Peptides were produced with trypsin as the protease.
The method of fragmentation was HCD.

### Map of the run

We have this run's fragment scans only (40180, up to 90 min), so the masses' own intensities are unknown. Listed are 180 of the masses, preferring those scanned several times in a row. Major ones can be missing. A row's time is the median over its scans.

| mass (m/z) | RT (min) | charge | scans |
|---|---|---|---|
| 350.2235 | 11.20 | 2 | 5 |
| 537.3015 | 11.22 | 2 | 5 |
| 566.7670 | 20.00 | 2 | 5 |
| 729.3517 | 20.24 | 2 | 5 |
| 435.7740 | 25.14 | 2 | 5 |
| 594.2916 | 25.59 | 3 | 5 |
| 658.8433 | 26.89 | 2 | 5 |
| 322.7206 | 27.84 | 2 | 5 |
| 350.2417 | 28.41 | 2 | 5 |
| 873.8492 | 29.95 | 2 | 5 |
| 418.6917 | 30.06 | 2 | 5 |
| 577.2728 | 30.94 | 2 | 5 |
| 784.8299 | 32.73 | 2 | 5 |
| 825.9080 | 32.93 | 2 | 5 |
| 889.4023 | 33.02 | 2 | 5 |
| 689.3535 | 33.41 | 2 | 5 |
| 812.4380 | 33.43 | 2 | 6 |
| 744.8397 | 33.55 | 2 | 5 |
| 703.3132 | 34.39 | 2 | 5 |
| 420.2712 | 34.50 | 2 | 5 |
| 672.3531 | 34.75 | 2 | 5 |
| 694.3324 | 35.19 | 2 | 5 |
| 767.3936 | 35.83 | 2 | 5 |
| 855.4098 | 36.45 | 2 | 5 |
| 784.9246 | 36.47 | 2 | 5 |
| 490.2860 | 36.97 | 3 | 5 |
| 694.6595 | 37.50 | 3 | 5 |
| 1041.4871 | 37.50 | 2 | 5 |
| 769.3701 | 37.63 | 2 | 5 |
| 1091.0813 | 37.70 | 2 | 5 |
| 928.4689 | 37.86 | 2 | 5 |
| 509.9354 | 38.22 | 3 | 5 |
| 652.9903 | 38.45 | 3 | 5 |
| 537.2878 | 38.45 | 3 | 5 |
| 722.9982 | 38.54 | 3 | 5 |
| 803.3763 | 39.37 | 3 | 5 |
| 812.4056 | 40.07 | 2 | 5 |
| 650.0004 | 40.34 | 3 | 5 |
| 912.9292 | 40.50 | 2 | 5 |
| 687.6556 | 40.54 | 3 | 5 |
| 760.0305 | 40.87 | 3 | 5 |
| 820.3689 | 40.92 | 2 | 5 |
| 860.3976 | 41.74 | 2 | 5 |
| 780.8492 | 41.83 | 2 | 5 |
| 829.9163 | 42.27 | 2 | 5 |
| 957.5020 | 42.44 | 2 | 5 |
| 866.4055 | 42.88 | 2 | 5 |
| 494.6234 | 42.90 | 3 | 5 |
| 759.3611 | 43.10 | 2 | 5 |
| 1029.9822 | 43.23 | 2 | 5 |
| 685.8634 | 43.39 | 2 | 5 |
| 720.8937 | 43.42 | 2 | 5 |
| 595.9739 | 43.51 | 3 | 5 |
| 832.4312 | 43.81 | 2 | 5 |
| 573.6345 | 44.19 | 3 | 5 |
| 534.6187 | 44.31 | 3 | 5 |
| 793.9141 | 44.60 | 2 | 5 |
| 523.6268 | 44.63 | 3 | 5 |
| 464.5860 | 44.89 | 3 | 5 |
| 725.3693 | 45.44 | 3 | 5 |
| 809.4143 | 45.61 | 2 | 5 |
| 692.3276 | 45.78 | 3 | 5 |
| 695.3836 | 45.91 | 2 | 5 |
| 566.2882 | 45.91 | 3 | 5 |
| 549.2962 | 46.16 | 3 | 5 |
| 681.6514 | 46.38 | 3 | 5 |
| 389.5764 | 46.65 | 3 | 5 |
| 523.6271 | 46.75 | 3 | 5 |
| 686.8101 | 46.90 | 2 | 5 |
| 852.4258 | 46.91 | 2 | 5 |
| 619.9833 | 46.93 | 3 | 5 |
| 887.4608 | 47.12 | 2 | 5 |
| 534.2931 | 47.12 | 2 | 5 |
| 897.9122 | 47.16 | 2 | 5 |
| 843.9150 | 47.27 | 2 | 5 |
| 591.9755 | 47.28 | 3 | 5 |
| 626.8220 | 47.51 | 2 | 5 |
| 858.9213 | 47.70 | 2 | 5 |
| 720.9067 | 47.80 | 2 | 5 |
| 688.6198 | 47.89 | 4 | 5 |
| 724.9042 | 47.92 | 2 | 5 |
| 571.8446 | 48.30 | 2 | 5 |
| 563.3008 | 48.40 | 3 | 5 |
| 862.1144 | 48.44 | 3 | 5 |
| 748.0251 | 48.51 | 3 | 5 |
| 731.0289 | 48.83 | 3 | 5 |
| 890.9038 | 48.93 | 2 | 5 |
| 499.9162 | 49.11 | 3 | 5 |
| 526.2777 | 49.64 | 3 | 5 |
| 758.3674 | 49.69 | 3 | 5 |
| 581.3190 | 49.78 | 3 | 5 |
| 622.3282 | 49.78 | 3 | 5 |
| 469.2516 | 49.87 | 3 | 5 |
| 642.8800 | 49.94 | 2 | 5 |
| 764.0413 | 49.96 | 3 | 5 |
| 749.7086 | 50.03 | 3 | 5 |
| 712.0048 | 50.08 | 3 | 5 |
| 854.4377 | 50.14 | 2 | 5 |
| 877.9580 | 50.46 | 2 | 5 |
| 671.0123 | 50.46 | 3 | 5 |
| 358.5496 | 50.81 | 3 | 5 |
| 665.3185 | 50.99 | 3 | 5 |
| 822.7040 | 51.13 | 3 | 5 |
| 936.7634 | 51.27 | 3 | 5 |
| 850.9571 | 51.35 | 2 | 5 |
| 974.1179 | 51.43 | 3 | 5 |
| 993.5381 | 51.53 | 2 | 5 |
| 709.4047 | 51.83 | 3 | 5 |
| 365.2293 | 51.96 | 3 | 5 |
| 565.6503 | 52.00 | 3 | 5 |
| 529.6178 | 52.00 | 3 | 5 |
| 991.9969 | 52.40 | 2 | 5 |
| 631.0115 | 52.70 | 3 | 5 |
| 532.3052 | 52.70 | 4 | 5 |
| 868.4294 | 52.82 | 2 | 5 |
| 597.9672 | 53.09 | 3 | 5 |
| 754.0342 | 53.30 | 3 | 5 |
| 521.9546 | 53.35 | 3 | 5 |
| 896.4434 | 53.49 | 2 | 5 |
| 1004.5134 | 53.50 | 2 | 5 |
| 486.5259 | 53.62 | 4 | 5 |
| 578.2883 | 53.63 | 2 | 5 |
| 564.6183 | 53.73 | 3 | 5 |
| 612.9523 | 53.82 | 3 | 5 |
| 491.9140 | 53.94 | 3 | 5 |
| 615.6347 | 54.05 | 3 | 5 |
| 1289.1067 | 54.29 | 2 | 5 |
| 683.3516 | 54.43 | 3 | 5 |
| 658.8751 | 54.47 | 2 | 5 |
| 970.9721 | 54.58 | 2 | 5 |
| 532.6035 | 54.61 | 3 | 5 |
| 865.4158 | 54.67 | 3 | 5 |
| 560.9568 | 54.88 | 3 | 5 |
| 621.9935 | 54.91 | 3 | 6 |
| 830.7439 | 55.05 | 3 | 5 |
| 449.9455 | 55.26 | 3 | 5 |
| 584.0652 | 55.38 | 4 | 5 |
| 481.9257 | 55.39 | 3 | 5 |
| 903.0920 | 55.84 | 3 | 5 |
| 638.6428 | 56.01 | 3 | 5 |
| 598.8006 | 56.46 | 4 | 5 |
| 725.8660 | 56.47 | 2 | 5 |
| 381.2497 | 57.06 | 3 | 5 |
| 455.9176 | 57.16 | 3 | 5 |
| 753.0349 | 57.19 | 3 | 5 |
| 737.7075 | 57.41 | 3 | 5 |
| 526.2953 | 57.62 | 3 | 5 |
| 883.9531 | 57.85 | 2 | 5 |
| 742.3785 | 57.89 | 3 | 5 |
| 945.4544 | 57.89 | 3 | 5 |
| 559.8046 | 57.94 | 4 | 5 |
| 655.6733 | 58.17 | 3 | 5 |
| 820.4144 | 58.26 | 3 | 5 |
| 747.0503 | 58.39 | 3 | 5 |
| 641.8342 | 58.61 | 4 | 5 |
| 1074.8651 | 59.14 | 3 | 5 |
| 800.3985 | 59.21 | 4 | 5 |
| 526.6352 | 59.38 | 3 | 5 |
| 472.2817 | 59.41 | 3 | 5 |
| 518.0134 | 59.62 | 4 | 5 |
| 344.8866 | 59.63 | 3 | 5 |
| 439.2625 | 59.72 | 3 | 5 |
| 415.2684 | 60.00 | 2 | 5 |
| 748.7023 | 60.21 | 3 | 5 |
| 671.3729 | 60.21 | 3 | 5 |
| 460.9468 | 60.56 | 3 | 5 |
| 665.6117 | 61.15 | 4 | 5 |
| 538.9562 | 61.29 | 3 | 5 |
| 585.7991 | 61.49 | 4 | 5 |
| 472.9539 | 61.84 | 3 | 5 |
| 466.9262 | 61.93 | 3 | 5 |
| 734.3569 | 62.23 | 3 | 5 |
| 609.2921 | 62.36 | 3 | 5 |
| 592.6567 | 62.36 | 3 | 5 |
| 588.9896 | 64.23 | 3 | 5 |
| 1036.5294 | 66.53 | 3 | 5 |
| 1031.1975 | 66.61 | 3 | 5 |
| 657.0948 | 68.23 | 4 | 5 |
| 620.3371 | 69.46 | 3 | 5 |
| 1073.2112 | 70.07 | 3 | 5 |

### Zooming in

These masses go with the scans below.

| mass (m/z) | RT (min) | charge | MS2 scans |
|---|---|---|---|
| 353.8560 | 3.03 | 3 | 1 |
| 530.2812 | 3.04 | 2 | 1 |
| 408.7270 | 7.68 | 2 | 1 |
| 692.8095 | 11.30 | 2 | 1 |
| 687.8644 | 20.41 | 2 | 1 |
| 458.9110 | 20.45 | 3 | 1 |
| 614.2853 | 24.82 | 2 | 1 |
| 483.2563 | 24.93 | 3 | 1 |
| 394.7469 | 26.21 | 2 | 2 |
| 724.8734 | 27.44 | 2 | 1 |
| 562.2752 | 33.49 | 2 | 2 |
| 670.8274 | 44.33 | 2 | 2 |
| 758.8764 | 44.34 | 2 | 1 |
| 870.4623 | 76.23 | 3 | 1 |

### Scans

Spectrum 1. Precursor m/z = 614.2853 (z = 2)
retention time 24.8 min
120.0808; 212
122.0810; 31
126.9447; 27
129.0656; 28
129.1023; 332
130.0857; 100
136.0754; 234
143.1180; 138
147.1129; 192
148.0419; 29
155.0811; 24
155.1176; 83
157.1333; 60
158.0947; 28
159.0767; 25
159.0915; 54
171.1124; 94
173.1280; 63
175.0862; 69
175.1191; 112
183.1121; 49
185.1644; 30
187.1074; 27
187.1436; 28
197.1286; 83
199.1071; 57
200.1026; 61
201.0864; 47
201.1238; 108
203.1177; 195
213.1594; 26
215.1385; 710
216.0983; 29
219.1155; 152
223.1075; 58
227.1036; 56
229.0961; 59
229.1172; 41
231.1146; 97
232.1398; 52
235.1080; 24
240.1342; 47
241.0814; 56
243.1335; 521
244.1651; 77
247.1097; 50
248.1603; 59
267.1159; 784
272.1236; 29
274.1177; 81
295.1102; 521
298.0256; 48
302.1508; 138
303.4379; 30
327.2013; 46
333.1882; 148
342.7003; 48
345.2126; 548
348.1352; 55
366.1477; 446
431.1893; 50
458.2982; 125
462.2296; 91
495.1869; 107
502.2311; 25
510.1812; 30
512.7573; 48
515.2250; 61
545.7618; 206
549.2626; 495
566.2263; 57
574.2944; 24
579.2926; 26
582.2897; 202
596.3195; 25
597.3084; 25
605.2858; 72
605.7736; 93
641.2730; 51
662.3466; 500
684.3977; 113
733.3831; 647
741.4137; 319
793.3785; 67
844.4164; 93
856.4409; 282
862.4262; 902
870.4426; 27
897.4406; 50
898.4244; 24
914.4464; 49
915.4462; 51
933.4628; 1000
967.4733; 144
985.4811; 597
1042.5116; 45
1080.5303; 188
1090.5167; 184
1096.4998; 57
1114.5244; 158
Fragment assignments: {"175.1191": "y1 +R", "232.1398": "y2 +G", "333.1882": "y3 +T", "462.2296": "y4 +E", "549.2626": "y5 +S", "662.3466": "y6 +L", "733.3831": "y7 +A", "862.4262": "y8 +E", "933.4628": "y9 +A", "1080.5303": "y10 +F", "295.1102": "b2 +M(ox)F", "366.1477": "b3 +A", "495.1869": "b4 +E", "566.2263": "b5 +A", "158.0947": "y1-NH3", "844.4164": "y8-H2O", "915.4462": "y9-H2O", "231.1146": "b2-CH4SO", "302.1508": "b3-CH4SO", "348.1352": "b3-H2O", "431.1893": "b4-CH4SO", "502.2311": "b5-CH4SO", "267.1159": "a2", "582.2897": "precursor-CH4SO²⁺", "605.2858": "precursor-H2O²⁺", "605.7736": "precursor-NH3²⁺", "159.0767": "internal TG", "173.1280": "internal LS-CO", "183.1121": "internal LS-H2O", "201.0864": "internal AE", "201.1238": "internal LS", "272.1236": "internal AEA", "120.0808": "immonium F"}
Suggested sequence: M(ox)FAEALSETGR
Reliability: near certain, 99%

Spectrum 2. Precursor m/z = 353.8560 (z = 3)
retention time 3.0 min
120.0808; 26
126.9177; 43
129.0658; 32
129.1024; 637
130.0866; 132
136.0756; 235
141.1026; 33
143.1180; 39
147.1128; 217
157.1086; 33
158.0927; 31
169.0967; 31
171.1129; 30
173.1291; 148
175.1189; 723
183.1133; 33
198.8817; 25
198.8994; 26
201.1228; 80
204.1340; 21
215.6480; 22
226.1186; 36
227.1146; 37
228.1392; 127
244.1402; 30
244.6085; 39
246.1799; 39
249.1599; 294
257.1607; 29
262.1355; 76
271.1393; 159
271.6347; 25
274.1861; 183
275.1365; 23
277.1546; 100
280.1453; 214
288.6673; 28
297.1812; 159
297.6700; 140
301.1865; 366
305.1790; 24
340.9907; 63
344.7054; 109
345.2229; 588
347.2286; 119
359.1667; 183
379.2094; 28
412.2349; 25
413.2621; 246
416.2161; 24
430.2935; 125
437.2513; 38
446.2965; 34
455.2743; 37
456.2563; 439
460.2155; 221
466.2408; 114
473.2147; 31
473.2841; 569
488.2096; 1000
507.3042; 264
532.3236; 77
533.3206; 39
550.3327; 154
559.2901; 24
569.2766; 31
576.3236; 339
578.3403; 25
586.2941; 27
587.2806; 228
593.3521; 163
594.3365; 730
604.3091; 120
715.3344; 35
Fragment assignments: {"175.1189": "y1 +R", "274.1861": "y2 +V", "345.2229": "y3 +A", "473.2841": "y4 +Q", "244.1402": "b2 +SR", "359.1667": "b3 +D", "488.2096": "b4 +E", "244.6085": "b4²⁺", "587.2806": "b5 +V", "715.3344": "b6 +Q", "157.1086": "y1-H2O", "158.0927": "y1-NH3", "257.1607": "y2-NH3", "455.2743": "y4-H2O", "456.2563": "y4-NH3", "227.1146": "b2-NH3", "460.2155": "a4"}
Suggested sequence: SRDEVQAVR
Reliability: near certain, 99%

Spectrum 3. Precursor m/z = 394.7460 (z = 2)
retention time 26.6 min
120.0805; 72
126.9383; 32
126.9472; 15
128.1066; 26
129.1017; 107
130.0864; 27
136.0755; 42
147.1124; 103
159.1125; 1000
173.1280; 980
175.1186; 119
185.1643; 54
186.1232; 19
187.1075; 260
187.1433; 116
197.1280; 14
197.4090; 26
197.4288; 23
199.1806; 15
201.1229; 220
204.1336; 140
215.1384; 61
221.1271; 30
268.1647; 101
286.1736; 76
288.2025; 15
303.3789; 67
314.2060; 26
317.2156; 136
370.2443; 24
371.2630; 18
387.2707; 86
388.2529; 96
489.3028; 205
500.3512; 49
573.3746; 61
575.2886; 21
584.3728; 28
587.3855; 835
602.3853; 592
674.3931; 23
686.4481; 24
Fragment assignments: {"147.1124": "y1 +K", "204.1336": "y2 +G", "317.2156": "y3 +L", "388.2529": "y4 +A", "489.3028": "y5 +T", "602.3853": "y6 +L", "187.1075": "b2 +SV", "129.1017": "y1-H2O", "130.0864": "y1-NH3", "186.1232": "y2-H2O", "370.2443": "y4-H2O", "584.3728": "y6-H2O", "159.1125": "a2", "187.1433": "internal LT-CO", "197.1280": "internal LT-H2O", "215.1384": "internal LT", "268.1647": "internal LTA-H2O", "286.1736": "internal LTA", "314.2060": "internal VLT"}
Suggested sequence: SVLTALGK
Reliability: very likely, 95%

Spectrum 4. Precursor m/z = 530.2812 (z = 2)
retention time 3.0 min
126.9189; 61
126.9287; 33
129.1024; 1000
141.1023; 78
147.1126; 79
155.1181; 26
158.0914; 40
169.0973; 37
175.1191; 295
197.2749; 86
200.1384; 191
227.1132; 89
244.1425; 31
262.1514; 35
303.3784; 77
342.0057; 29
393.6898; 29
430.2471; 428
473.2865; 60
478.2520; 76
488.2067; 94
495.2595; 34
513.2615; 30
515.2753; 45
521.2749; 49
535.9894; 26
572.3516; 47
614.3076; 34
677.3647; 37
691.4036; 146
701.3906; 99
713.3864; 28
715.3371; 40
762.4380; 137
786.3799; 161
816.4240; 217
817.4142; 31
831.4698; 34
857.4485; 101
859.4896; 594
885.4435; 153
Same neutral mass as scan 2, in a different charge state and at about the same time. Shared peaks include scan 2's b2, b4, b6, y1 and y4.
Fragment assignments: {"175.1191": "y1 +R", "473.2865": "y4 +QAV", "572.3516": "y5 +V", "701.3906": "y6 +E", "816.4240": "y7 +D", "244.1425": "b2 +SR", "488.2067": "b4 +DE", "715.3371": "b6 +VQ", "786.3799": "b7 +A", "393.6898": "b7²⁺", "885.4435": "b8 +V", "158.0914": "y1-NH3", "478.2520": "y8-NH3²⁺", "227.1132": "b2-NH3", "857.4485": "a8", "521.2749": "precursor-H2O²⁺"}
Suggested sequence: SRDEVQAVR
Reliability: near certain, 99%

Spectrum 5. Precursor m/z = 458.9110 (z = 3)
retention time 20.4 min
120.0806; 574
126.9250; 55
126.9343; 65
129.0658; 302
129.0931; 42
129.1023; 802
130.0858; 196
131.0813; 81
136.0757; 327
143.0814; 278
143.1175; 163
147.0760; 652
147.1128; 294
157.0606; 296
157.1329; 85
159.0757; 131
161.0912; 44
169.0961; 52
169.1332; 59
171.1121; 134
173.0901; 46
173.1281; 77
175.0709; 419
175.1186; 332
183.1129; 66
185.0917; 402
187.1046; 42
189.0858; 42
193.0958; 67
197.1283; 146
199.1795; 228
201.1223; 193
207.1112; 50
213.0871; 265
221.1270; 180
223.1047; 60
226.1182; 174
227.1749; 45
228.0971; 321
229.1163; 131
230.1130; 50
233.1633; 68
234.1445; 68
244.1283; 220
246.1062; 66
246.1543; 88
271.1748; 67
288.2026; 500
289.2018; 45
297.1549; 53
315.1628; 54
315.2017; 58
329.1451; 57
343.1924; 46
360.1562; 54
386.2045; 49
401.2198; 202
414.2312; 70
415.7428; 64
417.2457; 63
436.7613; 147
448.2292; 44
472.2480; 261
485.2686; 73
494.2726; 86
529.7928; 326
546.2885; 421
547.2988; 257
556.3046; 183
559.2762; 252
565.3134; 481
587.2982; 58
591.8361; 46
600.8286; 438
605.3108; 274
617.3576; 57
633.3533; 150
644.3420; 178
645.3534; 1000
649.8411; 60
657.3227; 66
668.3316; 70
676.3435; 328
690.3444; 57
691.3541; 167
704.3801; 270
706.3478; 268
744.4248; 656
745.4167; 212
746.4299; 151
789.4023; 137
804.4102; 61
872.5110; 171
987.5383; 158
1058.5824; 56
Fragment assignments: {"175.1186": "y1 +R", "288.2026": "y2 +I", "417.2457": "y3 +E", "546.2885": "y4 +E", "645.3534": "y5 +V", "744.4248": "y6 +V", "872.5110": "y7 +K", "436.7613": "y7²⁺", "987.5383": "y8 +D", "494.2726": "y8²⁺", "1058.5824": "y9 +A", "529.7928": "y9²⁺", "565.3134": "y10²⁺ +A", "600.8286": "y11²⁺ +A", "644.3420": "y12²⁺ +S", "175.0709": "b2 +SS", "246.1062": "b3 +A", "271.1748": "y2-NH3", "485.2686": "y8-H2O²⁺", "556.3046": "y10-H2O²⁺", "591.8361": "y11-H2O²⁺", "157.0606": "b2-H2O", "228.0971": "b3-H2O", "147.0760": "a2", "131.0813": "internal SA-CO", "143.0814": "internal AA", "159.0757": "internal SA", "201.1223": "internal VE-CO", "229.1163": "internal VE", "230.1130": "internal SAA", "244.1283": "internal DK", "315.1628": "internal ADK", "329.1451": "internal AAAD", "386.2045": "internal AADK", "414.2312": "internal ADKV"}
Suggested sequence: SSAAADKVVEEIR
Reliability: near certain, 99%

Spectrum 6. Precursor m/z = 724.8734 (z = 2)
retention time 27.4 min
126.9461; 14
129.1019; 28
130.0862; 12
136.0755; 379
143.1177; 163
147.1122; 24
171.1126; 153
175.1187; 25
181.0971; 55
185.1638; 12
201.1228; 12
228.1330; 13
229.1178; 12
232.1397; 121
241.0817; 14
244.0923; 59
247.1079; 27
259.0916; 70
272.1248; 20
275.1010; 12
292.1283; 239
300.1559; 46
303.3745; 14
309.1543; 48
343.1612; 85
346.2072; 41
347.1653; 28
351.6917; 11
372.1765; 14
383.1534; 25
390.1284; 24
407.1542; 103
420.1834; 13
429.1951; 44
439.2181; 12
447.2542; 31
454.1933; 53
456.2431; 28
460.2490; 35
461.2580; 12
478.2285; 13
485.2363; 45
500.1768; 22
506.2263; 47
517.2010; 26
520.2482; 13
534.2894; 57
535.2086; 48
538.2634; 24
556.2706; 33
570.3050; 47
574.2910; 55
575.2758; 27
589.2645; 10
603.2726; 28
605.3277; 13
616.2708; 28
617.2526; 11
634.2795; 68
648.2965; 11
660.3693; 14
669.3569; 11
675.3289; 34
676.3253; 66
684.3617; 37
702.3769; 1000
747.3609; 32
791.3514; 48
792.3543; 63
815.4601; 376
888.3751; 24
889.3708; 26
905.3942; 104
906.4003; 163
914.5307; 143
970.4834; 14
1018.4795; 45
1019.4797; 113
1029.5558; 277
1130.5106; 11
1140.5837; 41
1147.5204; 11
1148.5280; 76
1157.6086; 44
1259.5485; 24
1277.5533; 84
Fragment assignments: {"147.1122": "y1 +K", "346.2072": "y4 +GAA", "447.2542": "y5 +T", "534.2894": "y6 +S", "605.3277": "y7 +A", "702.3769": "y8 +P", "351.6917": "y8²⁺", "815.4601": "y9 +I", "914.5307": "y10 +V", "1029.5558": "y11 +N(deam)", "1157.6086": "y12 +Q", "292.1283": "b3 +GAY", "420.1834": "b4 +Q", "535.2086": "b5 +N(deam)", "634.2795": "b6 +V", "747.3609": "b7 +I", "129.1019": "y1-H2O", "130.0862": "y1-NH3", "201.1228": "y2-NH3", "684.3617": "y8-H2O", "1140.5837": "y12-NH3", "570.3050": "y12-H2O²⁺", "517.2010": "b5-H2O", "616.2708": "b6-H2O", "617.2526": "b6-NH3", "244.0923": "internal QN(deam)", "343.1612": "internal QN(deam)V", "407.1542": "internal YQN(deam)", "456.2431": "internal QN(deam)VI", "485.2363": "internal PASTGA", "506.2263": "internal YQN(deam)V", "136.0755": "immonium Y"}
Suggested sequence: GAYQN(deam)VIPASTGAAK
Reliability: near certain, 99%

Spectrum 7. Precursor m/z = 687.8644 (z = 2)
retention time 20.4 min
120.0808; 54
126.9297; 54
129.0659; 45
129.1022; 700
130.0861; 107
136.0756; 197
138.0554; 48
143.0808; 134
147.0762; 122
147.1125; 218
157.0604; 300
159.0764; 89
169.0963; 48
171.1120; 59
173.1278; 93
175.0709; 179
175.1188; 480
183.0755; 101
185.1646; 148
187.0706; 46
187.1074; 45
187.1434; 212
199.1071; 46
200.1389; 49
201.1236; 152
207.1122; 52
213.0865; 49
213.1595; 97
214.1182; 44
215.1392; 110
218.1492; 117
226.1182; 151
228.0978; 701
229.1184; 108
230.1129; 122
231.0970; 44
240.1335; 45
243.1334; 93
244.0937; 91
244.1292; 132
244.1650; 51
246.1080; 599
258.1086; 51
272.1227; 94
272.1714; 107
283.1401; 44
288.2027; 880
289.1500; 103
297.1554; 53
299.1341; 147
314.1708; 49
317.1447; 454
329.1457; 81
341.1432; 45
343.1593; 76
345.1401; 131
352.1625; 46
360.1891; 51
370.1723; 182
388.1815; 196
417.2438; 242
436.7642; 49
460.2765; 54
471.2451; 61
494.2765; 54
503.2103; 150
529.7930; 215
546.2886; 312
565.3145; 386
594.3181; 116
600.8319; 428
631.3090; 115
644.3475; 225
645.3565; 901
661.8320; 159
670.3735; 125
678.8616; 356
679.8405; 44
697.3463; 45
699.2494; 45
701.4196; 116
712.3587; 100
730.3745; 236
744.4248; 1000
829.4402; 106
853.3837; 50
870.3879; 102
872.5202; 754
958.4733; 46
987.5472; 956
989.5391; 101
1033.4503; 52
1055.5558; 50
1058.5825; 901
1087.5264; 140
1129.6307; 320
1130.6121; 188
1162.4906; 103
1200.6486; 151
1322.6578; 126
The same neutral mass as scan 5, in a different charge state and at about the same time. The peaks in common include scan 5's y7²⁺, y8, y8²⁺, y9, y9²⁺, y10²⁺, y11²⁺ and y12²⁺.
Fragment assignments: {"175.1188": "y1 +R", "288.2027": "y2 +I", "417.2438": "y3 +E", "546.2886": "y4 +E", "645.3565": "y5 +V", "744.4248": "y6 +V", "872.5202": "y7 +K", "436.7642": "y7²⁺", "987.5472": "y8 +D", "494.2765": "y8²⁺", "1058.5825": "y9 +A", "529.7930": "y9²⁺", "1129.6307": "y10 +A", "565.3145": "y10²⁺", "1200.6486": "y11 +A", "600.8319": "y11²⁺", "644.3475": "y12²⁺ +S", "175.0709": "b2 +SS", "246.1080": "b3 +A", "317.1447": "b4 +A", "388.1815": "b5 +A", "503.2103": "b6 +D", "631.3090": "b7 +K", "730.3745": "b8 +V", "829.4402": "b9 +V", "958.4733": "b10 +E", "1087.5264": "b11 +E", "157.0604": "b2-H2O", "228.0978": "b3-H2O", "299.1341": "b4-H2O", "370.1723": "b5-H2O", "712.3587": "b8-H2O", "147.0762": "a2", "289.1500": "a4", "360.1891": "a5", "678.8616": "precursor-H2O²⁺", "143.0808": "internal AA", "159.0764": "internal SA", "187.0706": "internal AD", "201.1236": "internal VE-CO", "214.1182": "internal AAA", "215.1392": "internal EI-CO", "229.1184": "internal VE", "230.1129": "internal SAA", "243.1334": "internal EI", "244.1292": "internal DK", "258.1086": "internal AAD", "329.1457": "internal AAAD", "471.2451": "internal VEEI"}
Suggested sequence: SSAAADKVVEEIR
Reliability: near certain, 99%

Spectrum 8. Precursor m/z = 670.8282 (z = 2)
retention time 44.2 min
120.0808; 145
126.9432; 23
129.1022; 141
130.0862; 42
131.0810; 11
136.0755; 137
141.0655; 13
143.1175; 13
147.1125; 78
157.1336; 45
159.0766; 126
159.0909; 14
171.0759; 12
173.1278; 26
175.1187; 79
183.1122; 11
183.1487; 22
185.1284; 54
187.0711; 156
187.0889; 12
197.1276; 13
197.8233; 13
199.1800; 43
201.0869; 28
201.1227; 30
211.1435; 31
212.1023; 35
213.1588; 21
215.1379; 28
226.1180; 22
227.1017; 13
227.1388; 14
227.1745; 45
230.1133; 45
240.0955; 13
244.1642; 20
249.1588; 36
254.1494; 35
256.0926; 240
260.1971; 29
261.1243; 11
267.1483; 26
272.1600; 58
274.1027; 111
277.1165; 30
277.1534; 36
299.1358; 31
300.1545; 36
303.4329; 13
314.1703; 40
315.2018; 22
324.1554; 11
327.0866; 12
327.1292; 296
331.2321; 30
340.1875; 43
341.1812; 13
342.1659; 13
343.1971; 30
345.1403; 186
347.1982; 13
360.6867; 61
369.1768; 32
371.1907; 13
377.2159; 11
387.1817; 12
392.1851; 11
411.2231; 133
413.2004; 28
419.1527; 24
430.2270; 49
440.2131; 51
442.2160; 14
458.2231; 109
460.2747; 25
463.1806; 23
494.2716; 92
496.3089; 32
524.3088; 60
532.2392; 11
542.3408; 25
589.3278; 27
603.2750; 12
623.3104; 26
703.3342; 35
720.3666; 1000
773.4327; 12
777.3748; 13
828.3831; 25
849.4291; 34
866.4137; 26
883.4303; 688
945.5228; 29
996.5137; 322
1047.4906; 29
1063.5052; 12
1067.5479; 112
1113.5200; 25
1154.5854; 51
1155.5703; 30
Fragment assignments: {"175.1187": "y1 +R", "494.2716": "y4 +FAT", "623.3104": "y5 +E", "720.3666": "y6 +P", "360.6867": "y6²⁺", "883.4303": "y7 +Y", "442.2160": "y7²⁺", "996.5137": "y8 +L", "1067.5479": "y9 +A", "1154.5854": "y10 +S", "187.0711": "b2 +DA", "274.1027": "b3 +S", "345.1403": "b4 +A", "458.2231": "b5 +L", "703.3342": "y6-NH3", "256.0926": "b3-H2O", "327.1292": "b4-H2O", "440.2131": "b5-H2O", "603.2750": "b6-H2O", "159.0766": "a2", "430.2270": "a5", "157.1336": "internal AL-CO", "185.1284": "internal AL", "212.1023": "internal ASA-H2O", "227.1017": "internal PE", "230.1133": "internal ASA", "249.1588": "internal LY-CO", "254.1494": "internal SAL-H2O", "261.1243": "internal YP", "272.1600": "internal SAL", "277.1165": "internal EF", "277.1534": "internal LY", "343.1971": "internal ASAL", "120.0808": "immonium F", "136.0755": "immonium Y"}
Suggested sequence: DASALYPEFATR
Reliability: near certain, 99%

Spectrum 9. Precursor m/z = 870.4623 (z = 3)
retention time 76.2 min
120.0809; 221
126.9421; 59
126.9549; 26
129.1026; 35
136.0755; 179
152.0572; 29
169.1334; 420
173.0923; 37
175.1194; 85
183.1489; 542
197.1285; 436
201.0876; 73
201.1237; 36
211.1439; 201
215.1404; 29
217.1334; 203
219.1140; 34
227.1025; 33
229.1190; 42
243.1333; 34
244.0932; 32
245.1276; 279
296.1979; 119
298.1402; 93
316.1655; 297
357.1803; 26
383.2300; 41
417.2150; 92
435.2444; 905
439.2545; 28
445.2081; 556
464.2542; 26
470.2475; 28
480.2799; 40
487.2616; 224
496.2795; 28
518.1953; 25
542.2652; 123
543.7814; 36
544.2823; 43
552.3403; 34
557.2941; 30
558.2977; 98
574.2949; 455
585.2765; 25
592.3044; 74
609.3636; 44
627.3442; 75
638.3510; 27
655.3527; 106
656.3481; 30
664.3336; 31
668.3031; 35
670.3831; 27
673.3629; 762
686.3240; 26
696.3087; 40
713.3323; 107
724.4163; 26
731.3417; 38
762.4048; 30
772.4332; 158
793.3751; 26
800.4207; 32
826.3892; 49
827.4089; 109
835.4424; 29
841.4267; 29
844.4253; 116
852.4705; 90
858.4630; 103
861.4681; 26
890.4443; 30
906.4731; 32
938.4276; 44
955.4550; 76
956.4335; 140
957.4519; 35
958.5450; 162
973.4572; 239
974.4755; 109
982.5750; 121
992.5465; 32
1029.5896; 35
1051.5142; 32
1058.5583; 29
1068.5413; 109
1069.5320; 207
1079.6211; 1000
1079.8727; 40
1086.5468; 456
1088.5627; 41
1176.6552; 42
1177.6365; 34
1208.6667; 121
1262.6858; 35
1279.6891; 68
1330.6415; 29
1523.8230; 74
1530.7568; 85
Fragment assignments: {"175.1194": "y1 +R", "487.2616": "y4 +PSQ", "574.2949": "y5 +S", "673.3629": "y6 +V", "772.4332": "y7 +V", "435.2444": "y8²⁺ +P", "982.5750": "y9 +I", "1079.6211": "y10 +P", "1208.6667": "y11 +E", "1279.6891": "y12 +A", "1523.8230": "y14 +PF", "762.4048": "y14²⁺", "201.0876": "b2 +EA", "731.3417": "b7", "844.4253": "b8 +I", "973.4572": "b9 +E", "1086.5468": "b10 +I", "1530.7568": "b14", "655.3527": "y6-H2O", "852.4705": "y8-NH3", "1262.6858": "y12-NH3", "518.1953": "b5-NH3", "713.3323": "b7-H2O", "955.4550": "b9-H2O", "956.4335": "b9-NH3", "1068.5413": "b10-H2O", "1069.5320": "b10-NH3", "173.0923": "a2", "1058.5583": "a10", "169.1334": "internal PV-CO", "183.1489": "internal IP-CO", "197.1285": "internal PV", "211.1439": "internal IP", "215.1404": "internal IE-CO", "217.1334": "internal PF-CO", "219.1140": "internal FA", "227.1025": "internal EP", "243.1333": "internal IE", "245.1276": "internal PF", "296.1979": "internal PVV", "298.1402": "internal AEP", "316.1655": "internal PFA", "383.2300": "internal PVVS", "439.2545": "internal PVIE", "445.2081": "internal PFAE", "480.2799": "internal PVVSP", "542.2652": "internal PFAEP", "552.3403": "internal PVIEI", "120.0809": "immonium F", "136.0755": "immonium Y"}
Suggested sequence: EAYNGPVIEIPFAEPIPVVSPSQR
Reliability: near certain, 99%

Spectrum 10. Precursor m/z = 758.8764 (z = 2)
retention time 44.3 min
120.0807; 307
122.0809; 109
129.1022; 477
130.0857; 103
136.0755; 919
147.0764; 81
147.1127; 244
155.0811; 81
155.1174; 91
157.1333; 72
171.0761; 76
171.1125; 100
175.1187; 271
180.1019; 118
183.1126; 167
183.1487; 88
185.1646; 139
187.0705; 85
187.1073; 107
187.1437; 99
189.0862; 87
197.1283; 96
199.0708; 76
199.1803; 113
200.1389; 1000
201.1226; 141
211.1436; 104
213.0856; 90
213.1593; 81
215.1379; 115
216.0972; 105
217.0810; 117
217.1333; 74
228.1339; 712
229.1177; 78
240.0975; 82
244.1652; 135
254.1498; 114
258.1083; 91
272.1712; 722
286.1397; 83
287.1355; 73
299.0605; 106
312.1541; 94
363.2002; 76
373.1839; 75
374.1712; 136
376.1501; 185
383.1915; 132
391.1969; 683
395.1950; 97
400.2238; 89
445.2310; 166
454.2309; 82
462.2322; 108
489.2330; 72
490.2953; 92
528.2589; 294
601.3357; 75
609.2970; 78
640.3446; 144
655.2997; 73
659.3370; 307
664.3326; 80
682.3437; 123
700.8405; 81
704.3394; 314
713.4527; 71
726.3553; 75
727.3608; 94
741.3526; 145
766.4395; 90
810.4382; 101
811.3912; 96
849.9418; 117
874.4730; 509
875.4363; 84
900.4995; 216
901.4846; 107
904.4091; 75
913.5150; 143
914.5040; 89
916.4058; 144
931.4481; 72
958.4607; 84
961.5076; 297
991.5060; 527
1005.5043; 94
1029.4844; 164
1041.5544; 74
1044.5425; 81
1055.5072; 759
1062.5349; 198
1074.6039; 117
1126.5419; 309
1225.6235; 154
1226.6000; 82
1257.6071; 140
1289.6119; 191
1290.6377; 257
Fragment assignments: {"147.1127": "y1 +K", "395.1950": "y3 +TM(ox)", "682.3437": "y6 +STV", "811.3912": "y7 +E", "958.4607": "y8 +F", "1055.5072": "y9 +P", "528.2589": "y9²⁺", "1126.5419": "y10 +A", "1289.6119": "y11 +Y", "228.1339": "b2 +NL", "391.1969": "b3 +Y", "462.2322": "b4 +A", "129.1022": "y1-H2O", "130.0857": "y1-NH3", "664.3326": "y6-H2O", "991.5060": "y9-CH4SO", "373.1839": "b3-H2O", "374.1712": "b3-NH3", "904.4091": "b8-H2O", "200.1389": "a2", "363.2002": "a3", "120.0807": "immonium F", "136.0755": "immonium Y"}
Suggested sequence: NLYAPFESTVTM(ox)K
Reliability: very likely, 90%

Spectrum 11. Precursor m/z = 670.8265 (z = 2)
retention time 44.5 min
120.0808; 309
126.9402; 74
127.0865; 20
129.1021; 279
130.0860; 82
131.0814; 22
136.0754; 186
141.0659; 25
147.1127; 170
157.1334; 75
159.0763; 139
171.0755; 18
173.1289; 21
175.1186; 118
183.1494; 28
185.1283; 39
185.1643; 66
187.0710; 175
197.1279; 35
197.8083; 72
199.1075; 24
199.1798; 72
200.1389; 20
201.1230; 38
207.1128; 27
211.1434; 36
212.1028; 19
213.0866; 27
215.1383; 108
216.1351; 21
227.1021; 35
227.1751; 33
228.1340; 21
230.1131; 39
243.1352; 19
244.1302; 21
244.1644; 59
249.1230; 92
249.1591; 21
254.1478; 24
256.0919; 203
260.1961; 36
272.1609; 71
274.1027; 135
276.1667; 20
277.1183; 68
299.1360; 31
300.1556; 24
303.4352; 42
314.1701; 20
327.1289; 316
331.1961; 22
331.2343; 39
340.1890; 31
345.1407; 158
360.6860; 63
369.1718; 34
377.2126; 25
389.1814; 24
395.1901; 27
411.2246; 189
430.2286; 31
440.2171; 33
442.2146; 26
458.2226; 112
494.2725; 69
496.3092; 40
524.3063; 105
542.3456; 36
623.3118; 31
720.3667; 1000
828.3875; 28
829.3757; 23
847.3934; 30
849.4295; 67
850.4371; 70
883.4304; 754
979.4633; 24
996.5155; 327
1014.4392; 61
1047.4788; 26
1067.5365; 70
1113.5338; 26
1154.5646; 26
The same precursor as scan 8 and at about the same time. Shared peaks include that scan's y5, y6, y6²⁺, y7, y7²⁺, y8, y9 and y10.
Fragment assignments: {"175.1186": "y1 +R", "276.1667": "y2 +T", "494.2725": "y4 +FA", "623.3118": "y5 +E", "720.3667": "y6 +P", "360.6860": "y6²⁺", "883.4304": "y7 +Y", "442.2146": "y7²⁺", "996.5155": "y8 +L", "1067.5365": "y9 +A", "1154.5646": "y10 +S", "187.0710": "b2 +DA", "274.1027": "b3 +S", "345.1407": "b4 +A", "458.2226": "b5 +L", "847.3934": "b8 +YPE", "256.0919": "b3-H2O", "327.1289": "b4-H2O", "440.2171": "b5-H2O", "829.3757": "b8-H2O", "1047.4788": "b10-H2O", "159.0763": "a2", "430.2286": "a5", "157.1334": "internal AL-CO", "185.1283": "internal AL", "199.1075": "internal PE-CO", "212.1028": "internal ASA-H2O", "227.1021": "internal PE", "230.1131": "internal ASA", "249.1230": "internal EF-CO", "254.1478": "internal SAL-H2O", "272.1609": "internal SAL", "277.1183": "internal EF", "120.0808": "immonium F", "136.0754": "immonium Y"}
Suggested sequence: DASALYPEFATR
Reliability: near certain, 99%

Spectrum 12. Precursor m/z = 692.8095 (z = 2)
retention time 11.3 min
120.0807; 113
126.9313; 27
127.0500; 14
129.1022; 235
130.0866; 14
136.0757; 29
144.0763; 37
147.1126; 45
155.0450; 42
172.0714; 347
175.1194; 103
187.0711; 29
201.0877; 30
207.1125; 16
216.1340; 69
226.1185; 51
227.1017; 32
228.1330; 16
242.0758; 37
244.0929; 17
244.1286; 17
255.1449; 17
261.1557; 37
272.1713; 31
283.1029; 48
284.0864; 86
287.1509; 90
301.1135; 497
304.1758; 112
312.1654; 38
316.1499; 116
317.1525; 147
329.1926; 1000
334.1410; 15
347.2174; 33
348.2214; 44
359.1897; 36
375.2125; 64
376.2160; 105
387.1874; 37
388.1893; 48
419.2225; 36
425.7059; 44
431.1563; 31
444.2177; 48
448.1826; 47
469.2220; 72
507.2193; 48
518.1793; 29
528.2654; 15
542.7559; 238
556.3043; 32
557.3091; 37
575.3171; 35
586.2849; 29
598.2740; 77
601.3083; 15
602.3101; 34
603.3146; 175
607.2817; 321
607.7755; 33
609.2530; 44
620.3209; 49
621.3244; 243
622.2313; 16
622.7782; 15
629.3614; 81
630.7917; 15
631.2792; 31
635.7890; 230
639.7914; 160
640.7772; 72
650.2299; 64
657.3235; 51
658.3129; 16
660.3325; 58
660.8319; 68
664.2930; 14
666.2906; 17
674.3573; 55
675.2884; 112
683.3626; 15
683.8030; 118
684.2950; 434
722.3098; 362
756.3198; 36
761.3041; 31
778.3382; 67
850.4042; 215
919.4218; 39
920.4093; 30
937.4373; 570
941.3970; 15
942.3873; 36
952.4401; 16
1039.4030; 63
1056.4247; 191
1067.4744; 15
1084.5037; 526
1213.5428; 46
Fragment assignments: {"175.1194": "y1 +R", "272.1713": "y2 +P", "329.1926": "y3 +G", "444.2177": "y4 +D", "607.2817": "y5 +Y", "722.3098": "y6 +D", "850.4042": "y7 +K", "425.7059": "y7²⁺", "937.4373": "y8 +S", "469.2220": "y8²⁺", "1084.5037": "y9 +F", "542.7559": "y9²⁺", "1213.5428": "y10 +E", "635.7890": "y11²⁺ +G", "172.0714": "b2 +NG", "301.1135": "b3 +E", "448.1826": "b4 +F", "778.3382": "b7 +SKD", "941.3970": "b8 +Y", "1056.4247": "b9 +D", "255.1449": "y2-NH3", "312.1654": "y3-NH3", "919.4218": "y8-H2O", "920.4093": "y8-NH3", "1067.4744": "y9-NH3", "598.2740": "y10-H2O²⁺", "155.0450": "b2-NH3", "283.1029": "b3-H2O", "284.0864": "b3-NH3", "431.1563": "b4-NH3", "761.3041": "b7-NH3", "1039.4030": "b9-NH3", "144.0763": "a2", "683.8030": "precursor-H2O²⁺", "684.2950": "precursor-NH3²⁺", "187.0711": "internal GE", "216.1340": "internal SK", "244.1286": "internal KD", "334.1410": "internal GEF", "120.0807": "immonium F", "136.0757": "immonium Y"}
Suggested sequence: NGEFSKDYDGPR
Reliability: likely, 75%
Not ruled out: another sequence or form (long shot, 25%)

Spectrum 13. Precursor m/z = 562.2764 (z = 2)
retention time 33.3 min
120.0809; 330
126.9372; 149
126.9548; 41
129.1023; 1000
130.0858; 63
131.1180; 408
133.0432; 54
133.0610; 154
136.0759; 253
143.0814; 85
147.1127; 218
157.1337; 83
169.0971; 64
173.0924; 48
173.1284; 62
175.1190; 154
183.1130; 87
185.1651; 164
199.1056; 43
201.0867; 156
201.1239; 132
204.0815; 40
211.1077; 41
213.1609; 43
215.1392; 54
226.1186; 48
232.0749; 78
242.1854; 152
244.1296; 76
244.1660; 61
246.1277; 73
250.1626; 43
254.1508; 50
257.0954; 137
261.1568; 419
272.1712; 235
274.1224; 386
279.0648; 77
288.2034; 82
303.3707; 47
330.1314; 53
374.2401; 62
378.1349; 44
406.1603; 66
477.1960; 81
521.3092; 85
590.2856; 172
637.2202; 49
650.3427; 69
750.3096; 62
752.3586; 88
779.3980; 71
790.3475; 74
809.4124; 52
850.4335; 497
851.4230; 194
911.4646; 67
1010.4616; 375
Fragment assignments: {"133.0610": "y1 +N", "261.1568": "y2 +K", "374.2401": "y3 +L", "521.3092": "y4 +F", "779.3980": "y6 +EE", "850.4335": "y7 +A", "1010.4616": "y8 +C(cam)", "274.1224": "b2 +IC(cam)", "750.3096": "b6", "244.1296": "y2-NH3", "246.1277": "a2", "330.1314": "internal AEE", "406.1603": "internal EEF", "477.1960": "internal AEEF", "120.0809": "immonium F", "133.0432": "immonium C(cam)"}
Suggested sequence: IC(cam)AEEFLKN
Reliability: near certain, 99%

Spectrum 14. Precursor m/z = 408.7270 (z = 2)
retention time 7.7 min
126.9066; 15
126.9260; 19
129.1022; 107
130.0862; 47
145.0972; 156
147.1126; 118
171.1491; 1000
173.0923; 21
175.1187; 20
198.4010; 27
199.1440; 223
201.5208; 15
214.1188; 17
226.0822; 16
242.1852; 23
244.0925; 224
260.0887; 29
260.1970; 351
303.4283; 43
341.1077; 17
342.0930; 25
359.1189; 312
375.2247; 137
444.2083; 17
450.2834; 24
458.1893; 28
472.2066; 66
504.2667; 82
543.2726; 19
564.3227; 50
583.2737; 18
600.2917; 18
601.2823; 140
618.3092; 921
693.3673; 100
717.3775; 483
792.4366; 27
Fragment assignments: {"147.1126": "y1 +K", "260.1970": "y2 +L", "375.2247": "y3 +D", "504.2667": "y4 +E", "618.3092": "y5 +N", "717.3775": "y6 +V", "199.1440": "b2 +VV", "129.1022": "y1-H2O", "130.0862": "y1-NH3", "242.1852": "y2-H2O", "601.2823": "y5-NH3", "171.1491": "a2", "214.1188": "internal VN", "226.0822": "internal NE-H2O", "244.0925": "internal NE", "341.1077": "internal NED-H2O", "359.1189": "internal NED", "458.1893": "internal VNED", "472.2066": "internal NEDL"}
Suggested sequence: VVNEDLK
Reliability: near certain, 99%

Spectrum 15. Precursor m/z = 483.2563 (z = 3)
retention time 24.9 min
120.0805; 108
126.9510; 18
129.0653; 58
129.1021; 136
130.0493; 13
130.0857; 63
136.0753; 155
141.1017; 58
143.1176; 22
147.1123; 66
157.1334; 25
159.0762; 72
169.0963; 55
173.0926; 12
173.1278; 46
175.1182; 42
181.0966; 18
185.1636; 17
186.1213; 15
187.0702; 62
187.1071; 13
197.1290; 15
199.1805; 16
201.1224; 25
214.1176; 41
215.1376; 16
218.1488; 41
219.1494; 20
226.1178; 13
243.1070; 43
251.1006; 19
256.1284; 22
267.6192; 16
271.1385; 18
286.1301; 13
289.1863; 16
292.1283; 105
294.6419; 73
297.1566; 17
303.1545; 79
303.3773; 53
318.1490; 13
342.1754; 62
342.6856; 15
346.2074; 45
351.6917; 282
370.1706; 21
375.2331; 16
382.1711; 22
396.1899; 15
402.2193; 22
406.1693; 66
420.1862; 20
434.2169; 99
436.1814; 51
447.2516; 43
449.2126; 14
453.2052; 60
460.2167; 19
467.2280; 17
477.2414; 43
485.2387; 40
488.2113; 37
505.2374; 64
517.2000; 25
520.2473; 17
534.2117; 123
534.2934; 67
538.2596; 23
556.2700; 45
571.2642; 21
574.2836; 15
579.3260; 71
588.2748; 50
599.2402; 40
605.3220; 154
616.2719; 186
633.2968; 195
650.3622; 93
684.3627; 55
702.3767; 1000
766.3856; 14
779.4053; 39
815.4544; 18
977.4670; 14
Against scan 6, this peptide measures about 0.99 Da lighter. Shared peaks include scan 6's b4, y1, y4, y5, y7, y8, y8²⁺ and y9. Shifted by that mass: scan 6's b6 to 633.2968.
Fragment assignments: {"147.1123": "y1 +K", "218.1488": "y2 +A", "289.1863": "y3 +A", "346.2074": "y4 +G", "447.2516": "y5 +T", "605.3220": "y7 +AS", "702.3767": "y8 +P", "351.6917": "y8²⁺", "815.4544": "y9 +I", "129.0653": "b2 +GA", "292.1283": "b3 +Y", "420.1862": "b4 +Q", "633.2968": "b6 +NV", "129.1021": "y1-H2O", "130.0857": "y1-NH3", "201.1224": "y2-NH3", "684.3627": "y8-H2O", "342.6856": "y8-H2O²⁺", "517.2000": "b5-NH3", "616.2719": "b6-NH3", "141.1017": "internal PA-CO", "159.0762": "internal AS", "169.0963": "internal PA", "186.1213": "internal NV-CO", "214.1176": "internal NV", "243.1070": "internal QN", "256.1284": "internal PAS", "342.1754": "internal QNV", "406.1693": "internal YQN", "505.2374": "internal YQNV", "136.0753": "immonium Y"}
Suggested sequence: GAYQNVIPASTGAAK
Reliability: near certain, 99%

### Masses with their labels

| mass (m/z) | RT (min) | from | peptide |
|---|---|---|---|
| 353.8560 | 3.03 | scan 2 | SRDEVQAVR |
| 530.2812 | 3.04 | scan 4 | SRDEVQAVR |
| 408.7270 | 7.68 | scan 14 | VVNEDLK |
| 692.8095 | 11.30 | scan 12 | NGEFSKDYDGPR (uncertain) |
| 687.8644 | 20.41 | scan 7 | SSAAADKVVEEIR |
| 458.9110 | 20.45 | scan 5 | SSAAADKVVEEIR |
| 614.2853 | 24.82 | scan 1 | M(ox)FAEALSETGR |
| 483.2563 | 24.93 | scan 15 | GAYQNVIPASTGAAK |
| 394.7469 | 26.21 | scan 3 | SVLTALGK |
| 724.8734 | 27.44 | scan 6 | GAYQN(deam)VIPASTGAAK |
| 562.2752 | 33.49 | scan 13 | IC(cam)AEEFLKN |
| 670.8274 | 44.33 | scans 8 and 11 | DASALYPEFATR |
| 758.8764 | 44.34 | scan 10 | NLYAPFESTVTM(ox)K |
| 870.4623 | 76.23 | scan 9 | EAYNGPVIEIPFAEPIPVVSPSQR |